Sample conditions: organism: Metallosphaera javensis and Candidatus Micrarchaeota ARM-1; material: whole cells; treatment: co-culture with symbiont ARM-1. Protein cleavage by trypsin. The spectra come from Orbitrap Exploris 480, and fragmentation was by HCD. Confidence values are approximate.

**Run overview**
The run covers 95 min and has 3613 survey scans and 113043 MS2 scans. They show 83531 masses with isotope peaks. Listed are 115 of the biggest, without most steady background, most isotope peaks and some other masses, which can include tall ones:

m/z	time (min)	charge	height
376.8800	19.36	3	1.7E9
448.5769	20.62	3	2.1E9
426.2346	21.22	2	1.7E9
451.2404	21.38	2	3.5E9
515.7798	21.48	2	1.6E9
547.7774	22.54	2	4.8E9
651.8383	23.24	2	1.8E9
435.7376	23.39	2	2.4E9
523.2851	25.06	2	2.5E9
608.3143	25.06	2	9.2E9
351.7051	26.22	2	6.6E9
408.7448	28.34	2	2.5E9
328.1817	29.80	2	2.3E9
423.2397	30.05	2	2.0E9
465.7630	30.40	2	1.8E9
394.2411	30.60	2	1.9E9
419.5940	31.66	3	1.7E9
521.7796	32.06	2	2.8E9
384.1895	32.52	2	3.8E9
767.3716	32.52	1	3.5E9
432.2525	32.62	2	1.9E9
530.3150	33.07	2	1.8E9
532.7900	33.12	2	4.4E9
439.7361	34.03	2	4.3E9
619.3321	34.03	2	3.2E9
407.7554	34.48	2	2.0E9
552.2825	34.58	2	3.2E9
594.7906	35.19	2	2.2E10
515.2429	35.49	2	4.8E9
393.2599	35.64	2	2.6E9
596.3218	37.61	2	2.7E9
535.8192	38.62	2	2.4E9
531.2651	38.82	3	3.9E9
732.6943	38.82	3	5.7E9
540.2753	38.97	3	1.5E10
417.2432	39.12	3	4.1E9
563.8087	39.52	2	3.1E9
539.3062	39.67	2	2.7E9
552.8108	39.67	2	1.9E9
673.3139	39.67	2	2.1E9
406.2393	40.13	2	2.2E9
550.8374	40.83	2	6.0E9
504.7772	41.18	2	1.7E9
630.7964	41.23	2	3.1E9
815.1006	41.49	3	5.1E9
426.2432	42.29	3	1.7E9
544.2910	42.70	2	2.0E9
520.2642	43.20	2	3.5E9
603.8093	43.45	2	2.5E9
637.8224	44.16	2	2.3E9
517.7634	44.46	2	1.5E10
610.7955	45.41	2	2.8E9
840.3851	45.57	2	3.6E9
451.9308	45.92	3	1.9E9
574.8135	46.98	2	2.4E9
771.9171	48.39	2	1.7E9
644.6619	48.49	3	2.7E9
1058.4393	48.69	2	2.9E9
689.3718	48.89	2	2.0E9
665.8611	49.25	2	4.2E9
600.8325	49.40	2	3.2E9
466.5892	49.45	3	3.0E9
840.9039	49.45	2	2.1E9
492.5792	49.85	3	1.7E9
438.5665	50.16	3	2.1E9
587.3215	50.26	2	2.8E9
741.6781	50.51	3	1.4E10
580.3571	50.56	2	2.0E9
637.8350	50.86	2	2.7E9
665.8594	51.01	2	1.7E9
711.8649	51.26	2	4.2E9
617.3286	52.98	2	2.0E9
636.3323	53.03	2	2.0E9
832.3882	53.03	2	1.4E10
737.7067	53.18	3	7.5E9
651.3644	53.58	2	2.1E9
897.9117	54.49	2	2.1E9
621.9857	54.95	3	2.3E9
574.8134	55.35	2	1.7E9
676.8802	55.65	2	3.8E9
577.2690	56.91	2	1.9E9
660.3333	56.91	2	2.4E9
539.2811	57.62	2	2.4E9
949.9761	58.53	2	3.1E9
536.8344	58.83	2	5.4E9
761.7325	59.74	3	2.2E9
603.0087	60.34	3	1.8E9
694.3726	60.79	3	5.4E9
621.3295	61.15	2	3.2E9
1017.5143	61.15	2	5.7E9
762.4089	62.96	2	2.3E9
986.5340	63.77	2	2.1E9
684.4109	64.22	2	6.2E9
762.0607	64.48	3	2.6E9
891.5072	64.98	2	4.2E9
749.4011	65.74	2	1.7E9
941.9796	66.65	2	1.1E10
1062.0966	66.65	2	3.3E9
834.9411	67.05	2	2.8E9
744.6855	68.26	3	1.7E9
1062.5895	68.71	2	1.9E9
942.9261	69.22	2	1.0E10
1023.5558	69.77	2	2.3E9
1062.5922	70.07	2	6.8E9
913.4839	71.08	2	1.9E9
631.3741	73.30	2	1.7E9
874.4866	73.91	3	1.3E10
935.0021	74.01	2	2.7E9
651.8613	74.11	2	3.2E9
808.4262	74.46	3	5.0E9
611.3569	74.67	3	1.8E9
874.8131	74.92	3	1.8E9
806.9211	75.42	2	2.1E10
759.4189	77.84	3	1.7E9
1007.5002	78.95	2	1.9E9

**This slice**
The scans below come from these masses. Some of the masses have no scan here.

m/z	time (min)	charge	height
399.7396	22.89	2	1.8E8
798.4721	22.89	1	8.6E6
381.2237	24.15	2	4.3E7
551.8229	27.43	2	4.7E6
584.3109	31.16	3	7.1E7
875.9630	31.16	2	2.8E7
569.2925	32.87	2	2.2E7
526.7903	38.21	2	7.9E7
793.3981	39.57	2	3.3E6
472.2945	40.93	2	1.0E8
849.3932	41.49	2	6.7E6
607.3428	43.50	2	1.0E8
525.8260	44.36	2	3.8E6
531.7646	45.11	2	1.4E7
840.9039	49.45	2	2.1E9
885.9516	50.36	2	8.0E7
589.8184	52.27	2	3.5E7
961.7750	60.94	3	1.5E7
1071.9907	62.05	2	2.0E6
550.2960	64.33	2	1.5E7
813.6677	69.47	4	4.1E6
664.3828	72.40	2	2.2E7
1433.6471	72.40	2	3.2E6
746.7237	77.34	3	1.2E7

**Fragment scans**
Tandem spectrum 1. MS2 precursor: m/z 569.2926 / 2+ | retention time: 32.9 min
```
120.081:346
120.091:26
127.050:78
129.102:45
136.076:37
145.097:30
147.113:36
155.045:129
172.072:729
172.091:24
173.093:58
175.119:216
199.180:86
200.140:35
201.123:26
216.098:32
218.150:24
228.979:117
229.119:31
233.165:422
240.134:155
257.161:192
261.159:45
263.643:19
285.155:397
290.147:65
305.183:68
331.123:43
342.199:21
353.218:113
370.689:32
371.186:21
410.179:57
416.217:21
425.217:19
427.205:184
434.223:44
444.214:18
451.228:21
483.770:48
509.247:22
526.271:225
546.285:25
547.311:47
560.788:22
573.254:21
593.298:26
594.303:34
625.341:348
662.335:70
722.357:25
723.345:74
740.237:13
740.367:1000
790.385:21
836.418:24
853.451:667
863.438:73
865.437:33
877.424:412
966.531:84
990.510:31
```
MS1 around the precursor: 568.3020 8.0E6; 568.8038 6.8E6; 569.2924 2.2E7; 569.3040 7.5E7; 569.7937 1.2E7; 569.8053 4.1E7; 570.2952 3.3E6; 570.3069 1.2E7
Suggested sequence: FLSQDLESAK (0.99)
Peak labels: 233.165 -> a2 | 877.424 -> y8 | 120.081 -> imm(F) | 662.335 -> y6 | 305.183 -> y3 | 547.311 -> y5 | 129.102 -> y1-H2O | 261.159 -> b2 | 434.223 -> y4 | 331.123 -> int. SQD | 147.113 -> y1 | 200.140 -> y2-H2O | 990.510 -> y9 | 201.123 -> y2-NH3 | 218.150 -> y2 | 416.217 -> y4-H2O | 790.385 -> y7

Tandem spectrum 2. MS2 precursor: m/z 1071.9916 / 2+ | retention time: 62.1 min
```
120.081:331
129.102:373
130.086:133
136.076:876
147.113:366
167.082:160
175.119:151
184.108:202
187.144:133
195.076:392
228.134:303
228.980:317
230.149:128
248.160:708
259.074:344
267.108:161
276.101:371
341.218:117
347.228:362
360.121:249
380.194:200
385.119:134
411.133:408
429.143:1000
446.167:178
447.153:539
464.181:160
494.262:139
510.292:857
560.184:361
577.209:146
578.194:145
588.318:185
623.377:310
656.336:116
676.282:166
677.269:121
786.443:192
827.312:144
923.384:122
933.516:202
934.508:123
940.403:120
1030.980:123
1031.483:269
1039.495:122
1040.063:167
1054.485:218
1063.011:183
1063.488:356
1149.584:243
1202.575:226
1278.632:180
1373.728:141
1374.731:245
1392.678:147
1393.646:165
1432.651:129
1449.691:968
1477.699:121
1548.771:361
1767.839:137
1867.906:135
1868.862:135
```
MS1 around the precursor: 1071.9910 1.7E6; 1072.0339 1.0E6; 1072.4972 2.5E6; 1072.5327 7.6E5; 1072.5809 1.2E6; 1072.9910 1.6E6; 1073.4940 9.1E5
Suggested sequence: QM[Oxidation]TSMVGNETDFYLYVTK (0.99)
Peak labels: 1449.691 -> y12 | 136.076 -> imm(Y) | 510.292 -> y4 | 248.160 -> y2 | 447.153 -> b4-NH3 | 129.102 -> y1-H2O | 276.101 -> b2 | 147.113 -> y1 | 347.228 -> y3 | 1548.771 -> y13 | 1063.488 -> precursor-NH3++ | 259.074 -> b2-NH3 | 120.081 -> imm(F) | 623.377 -> y5 | 360.121 -> b3-NH3 | 1149.584 -> y9 | 933.516 -> y7 | 786.443 -> y6 | 1278.632 -> y10 | 446.167 -> b4-H2O | 676.282 -> b6-H2O | 464.181 -> b4 | 1392.678 -> y11 | 577.209 -> b5-H2O | 578.194 -> b5-NH3 | 1867.906 -> y16 | 130.086 -> y1-NH3 | 1432.651 -> y12-NH3 | 230.149 -> y2-H2O | 677.269 -> b6-NH3

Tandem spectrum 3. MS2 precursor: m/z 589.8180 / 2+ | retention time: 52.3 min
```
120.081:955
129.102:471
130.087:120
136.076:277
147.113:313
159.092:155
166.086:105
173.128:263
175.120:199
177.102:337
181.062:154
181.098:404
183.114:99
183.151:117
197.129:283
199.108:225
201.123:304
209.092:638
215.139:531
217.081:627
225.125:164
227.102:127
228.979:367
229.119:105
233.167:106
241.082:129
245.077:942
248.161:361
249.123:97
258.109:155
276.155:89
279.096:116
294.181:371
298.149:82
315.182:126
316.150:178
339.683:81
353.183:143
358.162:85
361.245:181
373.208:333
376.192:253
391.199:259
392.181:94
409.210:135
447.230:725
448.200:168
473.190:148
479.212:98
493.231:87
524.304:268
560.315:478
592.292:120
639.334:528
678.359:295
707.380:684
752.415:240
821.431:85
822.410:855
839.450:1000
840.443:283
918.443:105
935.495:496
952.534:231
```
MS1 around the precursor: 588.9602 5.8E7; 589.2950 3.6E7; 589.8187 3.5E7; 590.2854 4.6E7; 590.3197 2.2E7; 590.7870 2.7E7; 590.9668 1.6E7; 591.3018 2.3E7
Suggested sequence: EPISIDYLTK (0.99)
Peak labels: 839.450 -> y7 | 209.092 -> b2-H2O | 639.334 -> y5 | 129.102 -> y1-H2O | 248.161 -> y2 | 147.113 -> y1 | 136.076 -> imm(Y) | 524.304 -> y4 | 752.415 -> y6 | 952.534 -> y8 | 199.108 -> a2 | 361.245 -> y3 | 316.150 -> int. SID | 409.210 -> b4-H2O | 227.102 -> b2 | 130.087 -> y1-NH3 | 479.212 -> int. SIDY | 392.181 -> int. IDY | 493.231 -> int. DYLT | 821.431 -> y7-H2O

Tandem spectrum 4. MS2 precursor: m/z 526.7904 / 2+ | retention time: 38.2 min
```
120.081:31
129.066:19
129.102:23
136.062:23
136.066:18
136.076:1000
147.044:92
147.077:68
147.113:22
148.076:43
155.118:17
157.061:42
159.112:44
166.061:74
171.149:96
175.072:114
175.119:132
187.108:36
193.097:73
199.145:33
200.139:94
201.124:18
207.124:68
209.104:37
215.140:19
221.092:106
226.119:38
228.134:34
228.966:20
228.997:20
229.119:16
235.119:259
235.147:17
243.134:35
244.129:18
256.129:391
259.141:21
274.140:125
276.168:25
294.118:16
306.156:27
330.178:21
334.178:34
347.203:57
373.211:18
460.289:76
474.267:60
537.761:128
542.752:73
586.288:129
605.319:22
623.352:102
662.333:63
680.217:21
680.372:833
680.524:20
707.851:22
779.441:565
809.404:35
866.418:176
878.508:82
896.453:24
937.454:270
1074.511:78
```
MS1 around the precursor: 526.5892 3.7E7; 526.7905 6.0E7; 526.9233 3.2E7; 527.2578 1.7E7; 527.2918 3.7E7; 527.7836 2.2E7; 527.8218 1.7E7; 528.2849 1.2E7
Suggested sequence: SSVVGYLATR (0.99)
Peak labels: 136.076 -> imm(Y) | 680.372 -> y6 | 779.441 -> y7 | 256.129 -> b3-H2O | 175.119 -> y1 | 274.140 -> b3 | 175.072 -> b2 | 221.092 -> int. GY | 623.352 -> y5 | 171.149 -> int. VV-CO | 878.508 -> y8 | 460.289 -> y4 | 193.097 -> int. GY-CO | 147.077 -> a2 | 474.267 -> y9-H2O++ | 347.203 -> y3 | 159.112 -> int. SV-CO | 157.061 -> b2-H2O | 187.108 -> int. SV | 334.178 -> int. GYL | 199.145 -> int. VV | 276.168 -> y2 | 259.141 -> y2-NH3 | 330.178 -> y3-NH3 | 373.211 -> b4

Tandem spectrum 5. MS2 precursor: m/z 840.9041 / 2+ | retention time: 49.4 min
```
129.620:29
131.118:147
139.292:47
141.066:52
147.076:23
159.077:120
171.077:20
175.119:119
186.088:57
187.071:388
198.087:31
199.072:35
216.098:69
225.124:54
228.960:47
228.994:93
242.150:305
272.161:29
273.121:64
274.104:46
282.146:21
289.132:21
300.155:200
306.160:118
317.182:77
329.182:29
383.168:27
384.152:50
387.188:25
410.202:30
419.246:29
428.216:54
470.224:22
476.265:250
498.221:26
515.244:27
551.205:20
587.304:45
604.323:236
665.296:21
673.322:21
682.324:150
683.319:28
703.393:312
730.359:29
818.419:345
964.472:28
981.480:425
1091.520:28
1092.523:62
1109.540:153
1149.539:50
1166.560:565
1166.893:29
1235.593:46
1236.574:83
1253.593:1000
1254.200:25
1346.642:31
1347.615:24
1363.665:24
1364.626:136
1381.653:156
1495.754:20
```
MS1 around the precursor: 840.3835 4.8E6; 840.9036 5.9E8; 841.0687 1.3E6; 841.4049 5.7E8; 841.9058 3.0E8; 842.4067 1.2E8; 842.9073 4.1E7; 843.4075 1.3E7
Suggested sequence: GELQSGQYDVQGLMR (0.99)
Peak labels: 1253.593 -> y11 | 1166.560 -> y10 | 981.480 -> y8 | 187.071 -> b2 | 818.419 -> y7 | 703.393 -> y6 | 242.150 -> int. LQ | 476.265 -> y4 | 604.323 -> y5 | 300.155 -> b3 | 1381.653 -> y12 | 1109.540 -> y9 | 1364.626 -> y12-NH3 | 159.077 -> a2 | 175.119 -> y1 | 306.160 -> y2 | 1236.574 -> y11-NH3 | 216.098 -> int. QS | 273.121 -> int. QSG | 1092.523 -> y9-NH3 | 186.088 -> int. GQ | 428.216 -> b4 | 1149.539 -> y10-NH3 | 1235.593 -> y11-H2O | 198.087 -> int. QS-H2O | 410.202 -> b4-H2O | 419.246 -> y3 | 272.161 -> a3 | 329.182 -> int. LQS | 1091.520 -> y9-H2O | 515.244 -> b5 | 498.221 -> b5-NH3 | 282.146 -> b3-H2O | 289.132 -> y2-NH3

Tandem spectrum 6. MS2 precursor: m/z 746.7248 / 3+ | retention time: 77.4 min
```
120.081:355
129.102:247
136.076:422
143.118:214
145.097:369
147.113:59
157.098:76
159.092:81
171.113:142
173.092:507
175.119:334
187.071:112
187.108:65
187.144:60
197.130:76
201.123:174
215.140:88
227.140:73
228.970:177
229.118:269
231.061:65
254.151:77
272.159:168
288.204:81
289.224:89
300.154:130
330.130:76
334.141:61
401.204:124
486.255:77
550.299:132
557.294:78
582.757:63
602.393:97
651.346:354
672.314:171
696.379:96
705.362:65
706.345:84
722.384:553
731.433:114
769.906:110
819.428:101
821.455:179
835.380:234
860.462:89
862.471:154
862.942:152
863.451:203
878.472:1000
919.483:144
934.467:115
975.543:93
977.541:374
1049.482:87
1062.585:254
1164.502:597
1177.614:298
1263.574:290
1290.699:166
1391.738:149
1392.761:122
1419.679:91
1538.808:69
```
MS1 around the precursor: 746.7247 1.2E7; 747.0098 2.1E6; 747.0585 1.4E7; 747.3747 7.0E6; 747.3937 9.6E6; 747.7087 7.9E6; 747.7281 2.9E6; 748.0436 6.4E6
Suggested sequence: TAVELGEFTLDTLMEALEKK (0.99)
Peak labels: 173.092 -> b2 | 145.097 -> a2 | 120.081 -> imm(F) | 1177.614 -> y10 | 1062.585 -> y9 | 129.102 -> y1-H2O | 272.159 -> b3 | 1290.699 -> y11 | 862.942 -> y15++ | 1391.738 -> y12 | 919.483 -> y16++ | 300.154 -> int. AVE | 401.204 -> b4 | 769.906 -> y13++ | 696.379 -> y12++ | 254.151 -> b3-H2O | 1538.808 -> y13 | 334.141 -> int. GEF | 147.113 -> y1

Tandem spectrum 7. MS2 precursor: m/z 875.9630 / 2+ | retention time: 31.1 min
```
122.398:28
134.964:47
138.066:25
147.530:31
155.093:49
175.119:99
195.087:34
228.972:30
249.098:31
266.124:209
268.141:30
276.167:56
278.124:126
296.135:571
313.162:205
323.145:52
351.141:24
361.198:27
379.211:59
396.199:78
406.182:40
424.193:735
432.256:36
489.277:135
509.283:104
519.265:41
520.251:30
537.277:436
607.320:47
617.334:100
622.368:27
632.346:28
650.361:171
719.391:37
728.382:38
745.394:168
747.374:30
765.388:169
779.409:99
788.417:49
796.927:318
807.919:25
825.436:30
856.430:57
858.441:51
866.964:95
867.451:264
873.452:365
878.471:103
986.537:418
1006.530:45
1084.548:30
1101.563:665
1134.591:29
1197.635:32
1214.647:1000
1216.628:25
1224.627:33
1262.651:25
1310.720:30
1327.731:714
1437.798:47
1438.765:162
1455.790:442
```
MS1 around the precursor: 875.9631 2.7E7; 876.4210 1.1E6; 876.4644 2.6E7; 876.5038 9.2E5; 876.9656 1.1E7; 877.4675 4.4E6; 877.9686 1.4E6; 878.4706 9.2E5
Suggested sequence: TGHQILDIQQQGGVTR (0.99)
Peak labels: 1214.647 -> y11 | 424.193 -> b4 | 1327.731 -> y12 | 1101.563 -> y10 | 296.135 -> b3 | 1455.790 -> y13 | 537.277 -> b5 | 986.537 -> y9 | 873.452 -> y8 | 796.927 -> y14++ | 867.451 -> precursor-NH3++ | 266.124 -> int. HQ | 650.361 -> b6 | 765.388 -> b7 | 745.394 -> y7 | 1438.765 -> y13-NH3 | 489.277 -> y5 | 278.124 -> b3-H2O | 509.283 -> a5 | 878.471 -> b8 | 617.334 -> y6 | 175.119 -> y1 | 866.964 -> precursor-H2O++ | 396.199 -> a4 | 379.211 -> int. HQI | 856.430 -> y8-NH3 | 276.167 -> y2 | 323.145 -> int. GHQ | 788.417 -> y14-NH3++ | 1006.530 -> b9 | 519.265 -> b5-H2O | 406.182 -> b4-H2O | 719.391 -> y13-H2O++ | 432.256 -> y4 | 195.087 -> int. GH | 520.251 -> b5-NH3 | 747.374 -> b7-H2O | 268.141 -> a3 | 825.436 -> y15++ | 1134.591 -> b10 | 632.346 -> b6-H2O | 622.368 -> a6 | 1262.651 -> b11

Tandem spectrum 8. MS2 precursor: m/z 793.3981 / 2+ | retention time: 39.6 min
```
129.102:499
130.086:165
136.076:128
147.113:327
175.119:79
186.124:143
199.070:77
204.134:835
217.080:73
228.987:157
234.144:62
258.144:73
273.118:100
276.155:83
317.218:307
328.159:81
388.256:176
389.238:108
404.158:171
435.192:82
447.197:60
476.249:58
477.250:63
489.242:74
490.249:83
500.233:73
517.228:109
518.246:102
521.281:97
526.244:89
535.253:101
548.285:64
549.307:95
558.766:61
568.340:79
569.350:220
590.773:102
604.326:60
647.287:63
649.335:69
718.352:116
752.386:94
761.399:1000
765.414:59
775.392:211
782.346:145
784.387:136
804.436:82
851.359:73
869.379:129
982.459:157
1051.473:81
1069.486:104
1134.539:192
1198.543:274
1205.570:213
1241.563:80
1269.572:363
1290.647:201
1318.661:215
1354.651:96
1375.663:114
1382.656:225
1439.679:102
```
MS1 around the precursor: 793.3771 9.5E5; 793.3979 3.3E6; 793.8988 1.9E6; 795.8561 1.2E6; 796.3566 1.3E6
Suggested sequence: RVSM[Oxidation]YD[Methyl]SLSEALGK (0.80); or R[Methyl]VSM[Oxidation]YDSLSEALGK (0.10)
The peaks do not settle the modification site.
Peak labels under the best match: 761.399 -> precursor-CH4SO++ | 204.134 -> y2 | 129.102 -> y1-H2O | 1269.572 -> b11 | 147.113 -> y1 | 317.218 -> y3 | 1198.543 -> b10 | 1382.656 -> b12 | 1318.661 -> b12-CH4SO | 1205.570 -> b11-CH4SO | 1134.539 -> b10-CH4SO | 388.256 -> y4 | 130.086 -> y1-NH3 | 982.459 -> b8 | 782.346 -> b6 | 186.124 -> y2-H2O | 784.387 -> precursor-H2O++ | 869.379 -> b7 | 136.076 -> imm(Y) | 718.352 -> b6-CH4SO | 1069.486 -> b9 | 1439.679 -> b13 | 590.773 -> b10-H2O++ | 535.253 -> b9++ | 526.244 -> b9-H2O++ | 490.249 -> b4 | 435.192 -> b7++ | 804.436 -> y8 | 1051.473 -> b9-H2O | 199.070 -> int. D[Methyl]S-H2O | 217.080 -> int. D[Methyl]S | 851.359 -> b7-H2O | 604.326 -> y6

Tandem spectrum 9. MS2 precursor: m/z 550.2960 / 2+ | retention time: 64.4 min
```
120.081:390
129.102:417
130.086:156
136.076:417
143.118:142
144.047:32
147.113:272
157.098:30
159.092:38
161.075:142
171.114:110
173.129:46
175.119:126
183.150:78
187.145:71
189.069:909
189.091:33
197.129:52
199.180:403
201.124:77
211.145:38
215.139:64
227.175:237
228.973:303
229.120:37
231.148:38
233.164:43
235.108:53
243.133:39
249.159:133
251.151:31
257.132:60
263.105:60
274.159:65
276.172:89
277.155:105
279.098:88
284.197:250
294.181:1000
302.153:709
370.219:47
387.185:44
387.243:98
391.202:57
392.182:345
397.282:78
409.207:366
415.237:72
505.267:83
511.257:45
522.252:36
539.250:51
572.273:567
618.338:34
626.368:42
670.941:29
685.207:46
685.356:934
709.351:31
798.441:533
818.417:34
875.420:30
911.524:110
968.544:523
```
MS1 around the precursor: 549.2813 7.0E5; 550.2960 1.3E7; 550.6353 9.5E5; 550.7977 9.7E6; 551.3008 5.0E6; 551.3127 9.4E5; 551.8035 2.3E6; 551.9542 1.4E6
Suggested sequence: MGLILYDFK (0.99)
Peak labels: 294.181 -> y2 | 685.356 -> y5 | 189.069 -> b2 | 302.153 -> b3 | 572.273 -> y4 | 798.441 -> y6 | 968.544 -> y8 | 129.102 -> y1-H2O | 136.076 -> imm(Y) | 199.180 -> int. LI-CO | 120.081 -> imm(F) | 409.207 -> y3 | 392.182 -> y3-NH3 | 147.113 -> y1 | 284.197 -> int. GLI | 227.175 -> int. LI | 130.086 -> y1-NH3 | 143.118 -> int. GL-CO | 161.075 -> a2 | 171.114 -> int. GL | 911.524 -> y7 | 277.155 -> y2-NH3 | 387.243 -> a4 | 276.172 -> y2-H2O | 279.098 -> int. YD | 505.267 -> int. ILYD | 397.282 -> int. GLIL | 415.237 -> b4 | 274.159 -> a3 | 263.105 -> int. DF | 391.202 -> y3-H2O | 235.108 -> int. DF-CO | 539.250 -> int. LYDF

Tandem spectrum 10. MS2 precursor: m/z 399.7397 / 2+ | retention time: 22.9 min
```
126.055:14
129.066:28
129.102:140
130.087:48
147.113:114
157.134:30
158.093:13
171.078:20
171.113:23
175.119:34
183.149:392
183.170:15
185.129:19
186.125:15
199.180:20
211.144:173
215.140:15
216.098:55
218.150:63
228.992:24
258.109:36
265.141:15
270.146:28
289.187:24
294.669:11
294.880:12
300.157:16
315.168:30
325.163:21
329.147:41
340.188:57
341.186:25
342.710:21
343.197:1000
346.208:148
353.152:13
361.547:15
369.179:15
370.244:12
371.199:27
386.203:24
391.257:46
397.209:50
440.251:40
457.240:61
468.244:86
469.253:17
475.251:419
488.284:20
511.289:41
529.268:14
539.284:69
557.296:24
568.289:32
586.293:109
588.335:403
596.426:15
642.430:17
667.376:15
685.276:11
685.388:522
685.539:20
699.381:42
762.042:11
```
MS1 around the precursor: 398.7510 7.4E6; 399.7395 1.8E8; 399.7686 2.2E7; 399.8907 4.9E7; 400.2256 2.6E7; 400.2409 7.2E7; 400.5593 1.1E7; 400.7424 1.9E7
Suggested sequence: IPIEGAAK (0.99)
Peak labels: 343.197 -> y7++ | 685.388 -> y7 | 475.251 -> y5 | 588.335 -> y6 | 183.149 -> a2 | 211.144 -> b2 | 346.208 -> y4 | 129.102 -> y1-H2O | 147.113 -> y1 | 468.244 -> int. PIEGA | 539.284 -> int. PIEGAA | 218.150 -> y2 | 457.240 -> y5-H2O | 340.188 -> int. PIE | 397.209 -> int. PIEG | 130.087 -> y1-NH3 | 329.147 -> int. EGAA | 258.109 -> int. EGA | 129.066 -> int. GA | 289.187 -> y3 | 300.157 -> int. IEG | 667.376 -> y7-H2O | 294.669 -> y6++
Looks chimeric with: TNVAIIGTGHSK, 3+, precursor 399.89. Ions: 216.098 -> b2 | 315.168 -> b3 | 386.203 -> b4 | 586.293 -> y6 | 699.381 -> y7

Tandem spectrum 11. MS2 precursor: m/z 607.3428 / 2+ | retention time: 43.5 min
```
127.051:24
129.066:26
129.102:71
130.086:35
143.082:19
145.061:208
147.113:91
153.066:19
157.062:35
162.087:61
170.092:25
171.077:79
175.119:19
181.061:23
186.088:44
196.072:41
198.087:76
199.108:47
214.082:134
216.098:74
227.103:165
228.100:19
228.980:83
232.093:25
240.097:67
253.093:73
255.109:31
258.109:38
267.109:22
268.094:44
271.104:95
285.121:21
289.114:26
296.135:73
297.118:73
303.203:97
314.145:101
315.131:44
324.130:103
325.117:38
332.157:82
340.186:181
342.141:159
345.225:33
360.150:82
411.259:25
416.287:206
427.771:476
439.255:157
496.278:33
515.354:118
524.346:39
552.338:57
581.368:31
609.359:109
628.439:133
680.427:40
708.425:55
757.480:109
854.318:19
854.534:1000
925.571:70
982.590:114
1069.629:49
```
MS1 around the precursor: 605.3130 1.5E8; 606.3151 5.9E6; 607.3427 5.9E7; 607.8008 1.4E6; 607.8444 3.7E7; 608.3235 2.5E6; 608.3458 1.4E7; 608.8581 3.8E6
Suggested sequence: GSSGAPT[Formyl]IVLGVK (0.90)
Peak labels: 854.534 -> y8 | 427.771 -> y8++ | 145.061 -> b2 | 416.287 -> y4 | 340.186 -> int. PT[Formyl]I | 227.103 -> int. PT[Formyl] | 342.141 -> b5-H2O | 439.255 -> int. PT[Formyl]IV | 214.082 -> b3-H2O | 628.439 -> y6 | 515.354 -> y5 | 982.590 -> y10 | 757.480 -> y7 | 609.359 -> int. PT[Formyl]IVLG | 303.203 -> y3 | 271.104 -> b4-H2O | 147.113 -> y1 | 332.157 -> a5 | 360.150 -> b5 | 198.087 -> int. SGA-H2O | 216.098 -> int. SGA | 129.102 -> y1-H2O | 925.571 -> y9 | 552.338 -> int. PT[Formyl]IVL | 1069.629 -> y11 | 199.108 -> int. PT[Formyl]-CO | 130.086 -> y1-NH3 | 289.114 -> b4 | 129.066 -> int. GA | 232.093 -> b3 | 127.051 -> b2-H2O

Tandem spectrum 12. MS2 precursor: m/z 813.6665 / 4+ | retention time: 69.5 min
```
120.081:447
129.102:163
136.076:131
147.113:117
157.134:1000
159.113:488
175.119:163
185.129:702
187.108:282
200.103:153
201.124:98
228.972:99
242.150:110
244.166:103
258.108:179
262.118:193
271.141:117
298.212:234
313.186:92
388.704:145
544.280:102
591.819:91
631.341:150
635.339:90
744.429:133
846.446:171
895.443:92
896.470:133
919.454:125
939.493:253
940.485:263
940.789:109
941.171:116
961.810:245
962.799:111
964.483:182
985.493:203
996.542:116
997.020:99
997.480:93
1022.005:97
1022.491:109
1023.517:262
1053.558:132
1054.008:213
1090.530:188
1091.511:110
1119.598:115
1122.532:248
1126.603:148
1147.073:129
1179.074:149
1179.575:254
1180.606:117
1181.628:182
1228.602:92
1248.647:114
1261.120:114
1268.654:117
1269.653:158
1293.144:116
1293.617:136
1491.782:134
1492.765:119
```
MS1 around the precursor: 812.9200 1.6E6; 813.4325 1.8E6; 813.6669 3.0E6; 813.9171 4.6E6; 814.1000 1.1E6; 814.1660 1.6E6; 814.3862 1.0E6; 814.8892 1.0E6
Suggested sequence: AILAGAAVEVLHNFTLIHDDIM[Oxidation]DQDTTRR (0.90)
Peak labels: 157.134 -> a2 | 185.129 -> b2 | 120.081 -> imm(F) | 1179.575 -> y19++ iso1 | 1122.532 -> y18++ | 961.810 -> y25+++ | 298.212 -> b3 | 1054.008 -> y17++ | 985.493 -> y26+++ | 1090.530 -> y18-CH4SO++ | 175.119 -> y1 | 200.103 -> int. AGA | 1179.074 -> y19++ | 388.704 -> y6++ | 1147.073 -> y19-CH4SO++ | 271.141 -> int. AGAA | 1293.144 -> y21++ | 1261.120 -> y21-CH4SO++ | 242.150 -> int. LAG | 940.789 -> b26+++ | 1022.005 -> y17-CH4SO++ | 313.186 -> int. LAGA | 1228.602 -> y20++ | 895.443 -> y22+++

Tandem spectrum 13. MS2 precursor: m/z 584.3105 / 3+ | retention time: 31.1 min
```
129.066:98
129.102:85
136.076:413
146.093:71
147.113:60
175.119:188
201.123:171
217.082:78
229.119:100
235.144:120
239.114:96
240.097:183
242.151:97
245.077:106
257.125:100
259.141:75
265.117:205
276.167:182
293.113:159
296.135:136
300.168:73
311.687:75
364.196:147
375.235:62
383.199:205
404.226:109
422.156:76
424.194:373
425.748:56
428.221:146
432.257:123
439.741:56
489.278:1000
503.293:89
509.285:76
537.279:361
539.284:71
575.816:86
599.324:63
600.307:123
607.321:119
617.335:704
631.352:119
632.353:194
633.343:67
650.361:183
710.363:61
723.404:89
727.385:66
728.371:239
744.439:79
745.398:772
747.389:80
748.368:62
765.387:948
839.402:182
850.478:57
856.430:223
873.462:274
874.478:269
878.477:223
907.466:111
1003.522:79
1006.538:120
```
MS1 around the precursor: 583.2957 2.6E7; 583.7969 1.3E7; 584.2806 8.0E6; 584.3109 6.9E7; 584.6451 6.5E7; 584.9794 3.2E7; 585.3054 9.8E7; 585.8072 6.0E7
The same neutral mass as scan 7, in a different charge state and at about the same time. Shared peaks include scan 7's b9, y1, y2, y4, y5, y6, y7 and y8.
Suggested sequence: TGHQILDIQQQGGVTR (0.99)
Peak labels: 489.278 -> y5 | 765.387 -> b7 | 745.398 -> y7 | 617.335 -> y6 | 424.194 -> b4 | 537.279 -> b5 | 873.462 -> y8 | 728.371 -> y7-NH3 | 856.430 -> y8-NH3 | 878.477 -> b8 | 383.199 -> b7++ | 632.353 -> b6-H2O | 175.119 -> y1 | 650.361 -> b6 | 276.167 -> y2 | 201.123 -> int. VT | 364.196 -> y7-H2O++ | 428.221 -> y8-H2O++ | 296.135 -> b3 | 600.307 -> y6-NH3 | 432.257 -> y4 | 1006.538 -> b9 | 229.119 -> int. LD | 257.125 -> int. QQ | 242.151 -> int. QI | 747.389 -> b7-H2O | 509.285 -> a5 | 259.141 -> y2-NH3 | 300.168 -> y6-H2O++ | 633.343 -> b6-NH3 | 727.385 -> y7-H2O | 599.324 -> y6-H2O | 375.235 -> y3 | 748.368 -> b7-NH3 | 850.478 -> a8 | 439.741 -> b8++
Looks chimeric with: YEELQVTAGR, 2+, precursor 583.30. Ions: 293.113 -> b2 | 404.226 -> y4 | 422.156 -> b3 | 503.293 -> y5 | 631.352 -> y6 | 744.439 -> y7

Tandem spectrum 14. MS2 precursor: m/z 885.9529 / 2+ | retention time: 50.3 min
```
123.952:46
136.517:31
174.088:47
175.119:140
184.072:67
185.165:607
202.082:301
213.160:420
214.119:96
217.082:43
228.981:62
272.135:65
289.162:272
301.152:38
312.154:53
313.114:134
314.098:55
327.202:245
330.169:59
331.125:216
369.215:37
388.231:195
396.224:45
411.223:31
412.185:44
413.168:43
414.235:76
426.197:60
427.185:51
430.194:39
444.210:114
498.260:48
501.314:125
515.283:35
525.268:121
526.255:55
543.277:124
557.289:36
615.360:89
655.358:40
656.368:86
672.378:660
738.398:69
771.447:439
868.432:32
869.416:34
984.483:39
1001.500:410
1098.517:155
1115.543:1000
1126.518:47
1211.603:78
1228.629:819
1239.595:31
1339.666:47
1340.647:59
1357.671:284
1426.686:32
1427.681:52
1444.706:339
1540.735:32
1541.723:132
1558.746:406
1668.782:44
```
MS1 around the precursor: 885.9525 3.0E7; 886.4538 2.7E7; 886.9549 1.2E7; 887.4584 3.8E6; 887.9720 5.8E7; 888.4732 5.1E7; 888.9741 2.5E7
Suggested sequence: IVNSELNDDVGNLVNR (0.99)
Peak labels: 1115.543 -> y10 | 1228.629 -> y11 | 672.378 -> y6 | 185.165 -> a2 | 771.447 -> y7 | 213.160 -> b2 | 1001.500 -> y9 | 1558.746 -> y14 | 1444.706 -> y13 | 202.082 -> int. NS | 1357.671 -> y12 | 289.162 -> y2 | 327.202 -> b3 | 331.125 -> int. NSE | 388.231 -> y3 | 1098.517 -> y10-NH3 | 175.119 -> y1 | 313.114 -> int. NSE-H2O | 1541.723 -> y14-NH3 | 501.314 -> y4 | 543.277 -> b5 | 525.268 -> b5-H2O | 444.210 -> int. NSEL | 214.119 -> int. VN | 615.360 -> y5 | 1211.603 -> y11-NH3 | 414.235 -> b4 | 184.072 -> int. NS-H2O | 272.135 -> y2-NH3 | 330.169 -> int. SEL | 1340.647 -> y12-NH3 | 526.255 -> b5-NH3 | 312.154 -> int. SEL-H2O | 1427.681 -> y13-NH3 | 174.088 -> int. NS-CO | 1339.666 -> y12-H2O | 396.224 -> b4-H2O | 217.082 -> int. SE | 655.358 -> y6-NH3 | 430.194 -> int. VNSE | 984.483 -> y9-NH3 | 301.152 -> int. VNS | 515.283 -> a5 | 1426.686 -> y13-H2O | 1540.735 -> y14-H2O

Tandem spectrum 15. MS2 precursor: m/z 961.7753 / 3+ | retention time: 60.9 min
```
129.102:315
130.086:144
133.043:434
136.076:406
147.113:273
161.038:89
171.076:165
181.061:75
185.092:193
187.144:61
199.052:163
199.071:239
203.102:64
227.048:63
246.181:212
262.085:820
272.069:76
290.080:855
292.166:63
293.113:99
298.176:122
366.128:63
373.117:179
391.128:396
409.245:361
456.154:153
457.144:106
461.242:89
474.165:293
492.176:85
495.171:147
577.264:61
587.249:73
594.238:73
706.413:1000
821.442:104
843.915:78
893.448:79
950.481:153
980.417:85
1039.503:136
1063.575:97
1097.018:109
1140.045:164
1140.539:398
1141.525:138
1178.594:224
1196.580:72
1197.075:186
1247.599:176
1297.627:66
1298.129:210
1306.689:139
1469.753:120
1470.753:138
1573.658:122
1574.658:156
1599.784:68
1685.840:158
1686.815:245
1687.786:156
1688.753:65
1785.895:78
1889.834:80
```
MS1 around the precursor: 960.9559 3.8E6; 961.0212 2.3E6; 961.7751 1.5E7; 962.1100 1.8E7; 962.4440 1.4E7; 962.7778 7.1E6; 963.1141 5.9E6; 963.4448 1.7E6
Suggested sequence: C[Carbamidomethyl]ETTLSDYEVSEYKDIEDPSIYVK (0.99)
Peak labels: 706.413 -> y6 | 290.080 -> b2 | 262.085 -> a2 | 133.043 -> a1 | 136.076 -> imm(Y) | 1140.539 -> y19++ iso1 | 391.128 -> b3 | 409.245 -> y3 | 129.102 -> y1-H2O | 474.165 -> b4-H2O | 147.113 -> y1 | 1178.594 -> y10 | 246.181 -> y2 | 185.092 -> int. PS | 1197.075 -> y20++ iso1 | 373.117 -> b3-H2O | 1140.045 -> y19++ | 1685.840 -> y14 | 950.481 -> y8 | 495.171 -> int. SDYE | 130.086 -> y1-NH3 | 1306.689 -> y11 | 1470.753 -> y12 iso1 | 298.176 -> int. PSI | 1469.753 -> y12 | 821.442 -> y7 | 293.113 -> int. YE | 1063.575 -> y9 | 461.242 -> int. PSIY | 492.176 -> b4 | 272.069 -> b2-H2O | 587.249 -> b5-H2O | 1196.580 -> y20++ | 1297.627 -> y22++ | 203.102 -> int. TT | 366.128 -> int. SDY | 292.166 -> int. YK

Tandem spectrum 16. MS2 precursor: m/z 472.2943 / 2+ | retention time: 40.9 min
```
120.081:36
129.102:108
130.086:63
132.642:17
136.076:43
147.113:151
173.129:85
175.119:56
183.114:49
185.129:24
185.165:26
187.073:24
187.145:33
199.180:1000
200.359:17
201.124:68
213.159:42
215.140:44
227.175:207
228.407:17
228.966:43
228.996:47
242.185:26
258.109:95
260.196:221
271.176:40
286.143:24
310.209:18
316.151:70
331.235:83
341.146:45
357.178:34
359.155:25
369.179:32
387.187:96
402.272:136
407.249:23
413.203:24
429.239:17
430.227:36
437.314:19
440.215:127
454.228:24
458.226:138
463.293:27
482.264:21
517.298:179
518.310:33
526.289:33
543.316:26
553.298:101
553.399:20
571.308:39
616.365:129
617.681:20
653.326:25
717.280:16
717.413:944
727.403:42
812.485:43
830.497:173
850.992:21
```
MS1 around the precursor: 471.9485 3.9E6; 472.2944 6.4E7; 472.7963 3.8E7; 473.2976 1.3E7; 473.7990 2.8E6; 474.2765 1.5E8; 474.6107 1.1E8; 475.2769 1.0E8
Suggested sequence: IITVDAALK (0.99)
Peak labels: 199.180 -> a2 | 717.413 -> y7 | 260.196 -> y2 | 227.175 -> b2 | 517.298 -> y5 | 830.497 -> y8 | 147.113 -> y1 | 402.272 -> y4 | 616.365 -> y6 | 129.102 -> y1-H2O | 387.187 -> int. TVDA | 258.109 -> int. DAA | 173.129 -> int. TV-CO | 331.235 -> y3 | 316.151 -> int. TVD | 201.124 -> int. TV | 130.086 -> y1-NH3 | 183.114 -> int. TV-H2O | 215.140 -> int. IT | 812.485 -> y8-H2O | 357.178 -> int. VDAA | 187.145 -> int. IT-CO | 463.293 -> precursor-H2O++ | 242.185 -> y2-H2O | 187.073 -> int. DA | 185.129 -> int. AL | 310.209 -> b3-H2O

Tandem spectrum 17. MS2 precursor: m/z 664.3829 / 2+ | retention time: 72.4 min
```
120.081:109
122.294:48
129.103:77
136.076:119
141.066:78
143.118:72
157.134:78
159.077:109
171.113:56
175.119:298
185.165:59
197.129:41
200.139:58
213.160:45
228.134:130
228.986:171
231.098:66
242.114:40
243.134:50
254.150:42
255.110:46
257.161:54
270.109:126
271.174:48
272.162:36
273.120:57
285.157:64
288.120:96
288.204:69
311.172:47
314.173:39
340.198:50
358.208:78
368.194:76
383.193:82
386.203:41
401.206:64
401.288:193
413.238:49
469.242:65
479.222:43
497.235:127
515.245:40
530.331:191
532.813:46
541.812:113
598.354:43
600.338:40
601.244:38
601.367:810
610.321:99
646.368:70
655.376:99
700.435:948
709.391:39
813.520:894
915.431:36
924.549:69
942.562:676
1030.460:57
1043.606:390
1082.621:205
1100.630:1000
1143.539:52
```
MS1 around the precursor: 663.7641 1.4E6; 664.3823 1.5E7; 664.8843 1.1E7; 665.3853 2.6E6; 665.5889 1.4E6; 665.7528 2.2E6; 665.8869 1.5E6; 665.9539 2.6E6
Suggested sequence: GGIGTELVAELIR (0.99)
Peak labels: 1100.630 -> y10 | 700.435 -> y6 | 813.520 -> y7 | 601.367 -> y5 | 942.562 -> y8 | 1043.606 -> y9 | 175.119 -> y1 | 1082.621 -> y10-H2O | 401.288 -> y3 | 530.331 -> y4 | 228.134 -> b3 | 497.235 -> b6-H2O | 270.109 -> int. GTE-H2O | 541.812 -> y10-H2O++ | 159.077 -> int. GT | 655.376 -> precursor-H2O++ | 610.321 -> b7-H2O | 288.120 -> int. GTE | 358.208 -> a5 | 141.066 -> int. GT-H2O | 368.194 -> b5-H2O | 143.118 -> int. GI-CO | 288.204 -> y2 | 924.549 -> y8-H2O | 231.098 -> int. TE | 285.157 -> b4 | 401.206 -> int. IGTE | 185.165 -> int. LV-CO | 200.139 -> a3 | 171.113 -> int. GI | 257.161 -> a4 | 243.134 -> int. EL | 413.238 -> int. ELVA | 271.174 -> y2-NH3 | 213.160 -> int. LV | 598.354 -> y11-H2O++ | 254.150 -> int. IGT-H2O | 386.203 -> b5 | 515.245 -> b6 | 709.391 -> b8-H2O | 314.173 -> int. AEL | 272.162 -> int. IGT

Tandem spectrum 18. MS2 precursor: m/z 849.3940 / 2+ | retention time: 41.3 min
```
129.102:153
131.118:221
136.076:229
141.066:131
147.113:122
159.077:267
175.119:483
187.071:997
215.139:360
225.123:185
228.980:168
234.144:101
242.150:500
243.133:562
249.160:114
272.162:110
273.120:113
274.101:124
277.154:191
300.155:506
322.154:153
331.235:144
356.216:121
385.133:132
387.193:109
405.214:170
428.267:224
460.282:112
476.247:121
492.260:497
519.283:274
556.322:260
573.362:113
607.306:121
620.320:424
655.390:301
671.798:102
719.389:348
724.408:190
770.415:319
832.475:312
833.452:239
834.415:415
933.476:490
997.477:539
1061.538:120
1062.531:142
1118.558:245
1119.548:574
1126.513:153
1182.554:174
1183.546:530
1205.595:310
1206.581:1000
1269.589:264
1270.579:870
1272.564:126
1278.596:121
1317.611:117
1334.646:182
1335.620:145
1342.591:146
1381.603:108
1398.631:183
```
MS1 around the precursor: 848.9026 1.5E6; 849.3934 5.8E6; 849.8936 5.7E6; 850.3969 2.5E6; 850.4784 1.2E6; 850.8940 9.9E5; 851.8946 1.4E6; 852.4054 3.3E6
Against scan 5, the neutral mass is about 16.98 Da heavier. Recurring here: that scan's b2, b3 and y1. Shifted by that mass: that scan's y9 to 1126.513, y10 to 1183.546, y11 to 1270.579, y12 to 1398.631.
Suggested sequence: GELQSGQ[Deamidated]YDVQGLM[Oxidation]R (0.98)
Peak labels: 1206.581 -> y11-CH4SO | 187.071 -> b2 | 1270.579 -> y11 | 1119.548 -> y10-CH4SO | 997.477 -> y8 | 1183.546 -> y10 | 300.155 -> b3 | 492.260 -> y4 | 933.476 -> y8-CH4SO | 175.119 -> y1 | 620.320 -> y5 | 834.415 -> y7 | 719.389 -> y6 | 770.415 -> y7-CH4SO | 655.390 -> y6-CH4SO | 159.077 -> a2 | 556.322 -> y5-CH4SO | 136.076 -> imm(Y) | 1398.631 -> y12 | 322.154 -> y2 | 1126.513 -> y9 | 273.120 -> int. QSG | 272.162 -> a3 | 1381.603 -> y12-NH3

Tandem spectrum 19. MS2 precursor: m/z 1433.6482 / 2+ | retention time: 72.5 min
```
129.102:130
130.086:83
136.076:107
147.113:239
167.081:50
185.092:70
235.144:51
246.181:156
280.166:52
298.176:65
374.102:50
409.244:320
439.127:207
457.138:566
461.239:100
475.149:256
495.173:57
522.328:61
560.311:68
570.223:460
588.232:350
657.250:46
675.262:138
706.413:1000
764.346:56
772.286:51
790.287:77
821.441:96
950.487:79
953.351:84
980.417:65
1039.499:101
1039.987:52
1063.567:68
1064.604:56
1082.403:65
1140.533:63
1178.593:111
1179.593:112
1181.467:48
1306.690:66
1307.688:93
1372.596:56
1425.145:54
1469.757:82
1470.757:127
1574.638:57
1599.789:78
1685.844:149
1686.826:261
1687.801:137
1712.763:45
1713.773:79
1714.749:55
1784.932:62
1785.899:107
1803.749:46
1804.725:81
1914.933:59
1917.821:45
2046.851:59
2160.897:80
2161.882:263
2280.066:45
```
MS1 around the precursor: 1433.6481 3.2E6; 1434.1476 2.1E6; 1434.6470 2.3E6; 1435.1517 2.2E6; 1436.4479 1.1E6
Compared with scan 15, this peptide measures about 17.02 Da lighter. The peaks in common include that scan's y6, y7, y8, y9, y10, y11, y12 and y14. Shifted by that mass: that scan's b3 to 374.102, b4 to 475.149.
Suggested sequence: C[Pyro-carbamidomethyl]ETTLSDYEVSEYKDIEDPSIYVK (0.70); or other (0.30)
Peak labels: 706.413 -> y6 | 457.138 -> b4-H2O | 570.223 -> b5-H2O | 588.232 -> b5 | 409.244 -> y3 | 475.149 -> b4 | 147.113 -> y1 | 246.181 -> y2 | 1685.844 -> y14 | 675.262 -> b6 | 129.102 -> y1-H2O | 1470.757 -> y12 iso1 | 1179.593 -> y10 iso1 | 1178.593 -> y10 | 136.076 -> imm(Y) | 461.239 -> int. PSIY | 821.441 -> y7 | 1307.688 -> y11 iso1 | 953.351 -> b8 | 130.086 -> y1-NH3 | 1469.757 -> y12 | 2160.897 -> b18 | 950.487 -> y8 | 790.287 -> b7 | 185.092 -> int. PS | 1063.567 -> y9 | 560.311 -> int. PSIYV | 1306.690 -> y11 | 298.176 -> int. PSI | 1082.403 -> b9 | 522.328 -> y4 | 495.173 -> int. SDYE | 1425.145 -> precursor-NH3++ | 280.166 -> int. PSI-H2O | 772.286 -> b7-H2O | 167.081 -> int. PS-H2O | 374.102 -> b3 | 1181.467 -> b10 | 657.250 -> b6-H2O

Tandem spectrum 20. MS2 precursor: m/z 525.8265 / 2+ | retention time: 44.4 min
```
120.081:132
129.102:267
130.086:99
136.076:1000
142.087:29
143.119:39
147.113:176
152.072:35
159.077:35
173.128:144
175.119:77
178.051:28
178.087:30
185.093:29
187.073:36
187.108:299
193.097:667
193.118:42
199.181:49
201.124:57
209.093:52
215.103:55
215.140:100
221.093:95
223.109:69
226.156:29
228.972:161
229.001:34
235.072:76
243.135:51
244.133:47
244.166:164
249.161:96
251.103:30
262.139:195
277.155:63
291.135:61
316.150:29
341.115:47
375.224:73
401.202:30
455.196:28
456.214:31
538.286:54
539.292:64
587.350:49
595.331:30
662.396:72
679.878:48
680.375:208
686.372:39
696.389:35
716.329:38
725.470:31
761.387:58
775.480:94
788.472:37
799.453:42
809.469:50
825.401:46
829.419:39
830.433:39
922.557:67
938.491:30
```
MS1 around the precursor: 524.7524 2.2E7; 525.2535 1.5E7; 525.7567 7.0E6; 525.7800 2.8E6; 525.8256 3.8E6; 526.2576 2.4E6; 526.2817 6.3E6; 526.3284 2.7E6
Suggested sequence: KILLNFFR (0.70); or other (0.30)
Peak labels: 120.081 -> imm(F) | 175.119 -> y1 | 922.557 -> y7 | 809.469 -> y6 | 696.389 -> y5

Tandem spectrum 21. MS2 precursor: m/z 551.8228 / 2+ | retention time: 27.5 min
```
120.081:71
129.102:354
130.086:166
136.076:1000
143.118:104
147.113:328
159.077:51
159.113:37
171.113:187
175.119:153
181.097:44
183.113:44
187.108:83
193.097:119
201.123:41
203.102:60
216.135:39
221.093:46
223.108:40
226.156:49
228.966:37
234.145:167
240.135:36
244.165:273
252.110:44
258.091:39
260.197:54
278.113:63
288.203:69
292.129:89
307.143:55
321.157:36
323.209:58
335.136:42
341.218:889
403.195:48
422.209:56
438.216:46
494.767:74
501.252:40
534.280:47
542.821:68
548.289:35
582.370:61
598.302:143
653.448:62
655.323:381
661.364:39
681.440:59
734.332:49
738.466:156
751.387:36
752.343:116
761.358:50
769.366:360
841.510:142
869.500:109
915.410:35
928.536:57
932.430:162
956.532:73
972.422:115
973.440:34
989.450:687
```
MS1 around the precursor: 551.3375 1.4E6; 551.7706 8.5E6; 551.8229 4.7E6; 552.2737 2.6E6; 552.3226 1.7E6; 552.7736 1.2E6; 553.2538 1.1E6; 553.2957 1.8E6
Suggested sequence: RVGIVGVGMSK (0.98)
Peak labels: 341.218 -> b7++ | 129.102 -> y1-H2O | 147.113 -> y1 | 234.145 -> y2 | 130.086 -> y1-NH3 | 738.466 -> b8 | 841.510 -> a9 | 869.500 -> b9 | 956.532 -> b10 | 542.821 -> precursor-H2O++ | 653.448 -> a7 | 582.370 -> b6 | 681.440 -> b7 | 928.536 -> y10-H2O | 422.209 -> y4 | 216.135 -> y2-H2O
Looks chimeric with: IGYNGPC[Carbamidomethyl]PPK, 2+, precursor 551.77. Ions: 171.113 -> b2 | 244.165 -> y2 | 501.252 -> y4 | 598.302 -> y5 | 655.323 -> y6 | 769.366 -> y7 | 932.430 -> y8 | 989.450 -> y9

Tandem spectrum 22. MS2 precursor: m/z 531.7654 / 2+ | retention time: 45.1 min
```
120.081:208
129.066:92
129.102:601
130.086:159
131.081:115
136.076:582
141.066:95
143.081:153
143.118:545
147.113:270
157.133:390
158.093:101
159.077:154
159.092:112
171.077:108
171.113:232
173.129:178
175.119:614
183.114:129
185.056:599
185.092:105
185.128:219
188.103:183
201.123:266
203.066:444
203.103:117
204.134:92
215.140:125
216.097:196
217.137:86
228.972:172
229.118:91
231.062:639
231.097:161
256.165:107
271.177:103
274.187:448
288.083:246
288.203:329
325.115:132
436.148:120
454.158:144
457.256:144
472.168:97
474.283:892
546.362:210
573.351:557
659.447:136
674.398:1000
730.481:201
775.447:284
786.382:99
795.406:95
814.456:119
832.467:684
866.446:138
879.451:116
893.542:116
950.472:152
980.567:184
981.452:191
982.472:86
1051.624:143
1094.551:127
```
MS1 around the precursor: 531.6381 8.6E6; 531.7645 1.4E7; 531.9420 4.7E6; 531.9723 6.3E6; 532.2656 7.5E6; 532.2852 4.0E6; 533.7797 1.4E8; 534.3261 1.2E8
Suggested sequence: DDGTTVWIR (0.99)
Peak labels: 674.398 -> y5 | 474.283 -> y3 | 832.467 -> y7 | 231.062 -> b2 | 175.119 -> y1 | 573.351 -> y4 | 203.066 -> a2 | 288.203 -> y2 | 775.447 -> y6 | 201.123 -> int. TV | 288.083 -> b3 | 173.129 -> int. TV-CO | 159.077 -> int. GT | 457.256 -> y3-NH3 | 183.114 -> int. TV-H2O | 814.456 -> y7-H2O | 203.103 -> int. TT | 131.081 -> int. GT-CO | 159.092 -> imm(W) | 185.092 -> int. TT-H2O | 271.177 -> y2-NH3 | 158.093 -> y1-NH3 | 472.168 -> b5-H2O | 141.066 -> int. GT-H2O
Looks chimeric with: NTAAIAASYALTGLKK, 3+, precursor 531.64. Ions: 147.113 -> y1 | 216.097 -> b2 | 546.362 -> y5 | 659.447 -> y6 | 730.481 -> y7 | 893.542 -> y8

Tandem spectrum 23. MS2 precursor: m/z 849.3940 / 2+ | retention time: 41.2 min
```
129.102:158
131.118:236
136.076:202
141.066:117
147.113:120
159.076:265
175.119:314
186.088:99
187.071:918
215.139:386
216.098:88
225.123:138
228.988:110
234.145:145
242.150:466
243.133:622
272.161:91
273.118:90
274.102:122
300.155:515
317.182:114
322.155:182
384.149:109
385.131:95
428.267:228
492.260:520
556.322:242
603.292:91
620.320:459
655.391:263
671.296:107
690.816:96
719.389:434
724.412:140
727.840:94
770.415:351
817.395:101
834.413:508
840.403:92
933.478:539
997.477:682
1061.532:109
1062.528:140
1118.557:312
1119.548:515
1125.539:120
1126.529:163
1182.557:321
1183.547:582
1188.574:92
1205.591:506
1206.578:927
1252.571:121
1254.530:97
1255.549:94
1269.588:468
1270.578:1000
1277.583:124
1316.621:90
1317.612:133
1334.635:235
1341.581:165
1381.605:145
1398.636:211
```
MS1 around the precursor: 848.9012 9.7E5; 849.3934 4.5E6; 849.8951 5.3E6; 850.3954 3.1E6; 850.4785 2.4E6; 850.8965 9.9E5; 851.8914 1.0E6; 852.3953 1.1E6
The same precursor as scan 18 and at about the same time. Shared peaks include scan 18's y5, y6, y7, y8, y9, y10, y11 and y12.
Suggested sequence: GELQSGQ[Deamidated]YDVQGLM[Oxidation]R (0.55); or GELQ[Deamidated]SGQYDVQGLM[Oxidation]R (0.40)
The peaks do not settle the modification site.
Peak labels under the best match: 1270.578 -> y11 | 1206.578 -> y11-CH4SO | 187.071 -> b2 | 997.477 -> y8 | 243.133 -> int. EL | 1183.547 -> y10 | 933.478 -> y8-CH4SO | 492.260 -> y4 | 300.155 -> b3 | 1119.548 -> y10-CH4SO | 834.413 -> y7 | 242.150 -> int. LQ | 620.320 -> y5 | 719.389 -> y6 | 215.139 -> int. EL-CO | 770.415 -> y7-CH4SO | 175.119 -> y1 | 159.076 -> a2 | 655.391 -> y6-CH4SO | 556.322 -> y5-CH4SO | 1334.635 -> y12-CH4SO | 1398.636 -> y12 | 136.076 -> imm(Y) | 322.155 -> y2 | 1126.529 -> y9 | 1381.605 -> y12-NH3 | 1062.528 -> y9-CH4SO | 225.123 -> int. EL-H2O | 274.102 -> int. SGQ[Deamidated] | 1252.571 -> y11-H2O | 817.395 -> y7-NH3 | 186.088 -> int. QG | 690.816 -> y12-H2O++ | 272.161 -> a3 | 603.292 -> y5-NH3 | 273.118 -> int. QSG | 216.098 -> int. QS

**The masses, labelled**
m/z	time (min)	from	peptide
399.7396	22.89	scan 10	IPIEGAAK
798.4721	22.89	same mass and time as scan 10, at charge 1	IPIEGAAK
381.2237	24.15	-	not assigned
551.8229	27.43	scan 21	RVGIVGVGMSK
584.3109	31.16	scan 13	TGHQILDIQQQGGVTR
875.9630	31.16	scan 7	TGHQILDIQQQGGVTR
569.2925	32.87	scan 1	FLSQDLESAK
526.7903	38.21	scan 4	SSVVGYLATR
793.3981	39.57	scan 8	RVSM[Oxidation]YD[Methyl]SLSEALGK (site uncertain)
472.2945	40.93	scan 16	IITVDAALK
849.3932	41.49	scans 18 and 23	GELQSGQ[Deamidated]YDVQGLM[Oxidation]R
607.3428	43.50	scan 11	GSSGAPT[Formyl]IVLGVK
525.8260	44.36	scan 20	KILLNFFR (uncertain)
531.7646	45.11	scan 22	DDGTTVWIR
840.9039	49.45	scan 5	GELQSGQYDVQGLMR
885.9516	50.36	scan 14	IVNSELNDDVGNLVNR
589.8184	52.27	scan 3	EPISIDYLTK
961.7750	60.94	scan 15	C[Carbamidomethyl]ETTLSDYEVSEYKDIEDPSIYVK
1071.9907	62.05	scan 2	QM[Oxidation]TSMVGNETDFYLYVTK
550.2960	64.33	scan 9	MGLILYDFK
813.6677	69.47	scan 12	AILAGAAVEVLHNFTLIHDDIM[Oxidation]DQDTTRR
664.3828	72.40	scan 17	GGIGTELVAELIR
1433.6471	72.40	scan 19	C[Pyro-carbamidomethyl]ETTLSDYEVSEYKDIEDPSIYVK (uncertain)
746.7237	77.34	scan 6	TAVELGEFTLDTLMEALEKK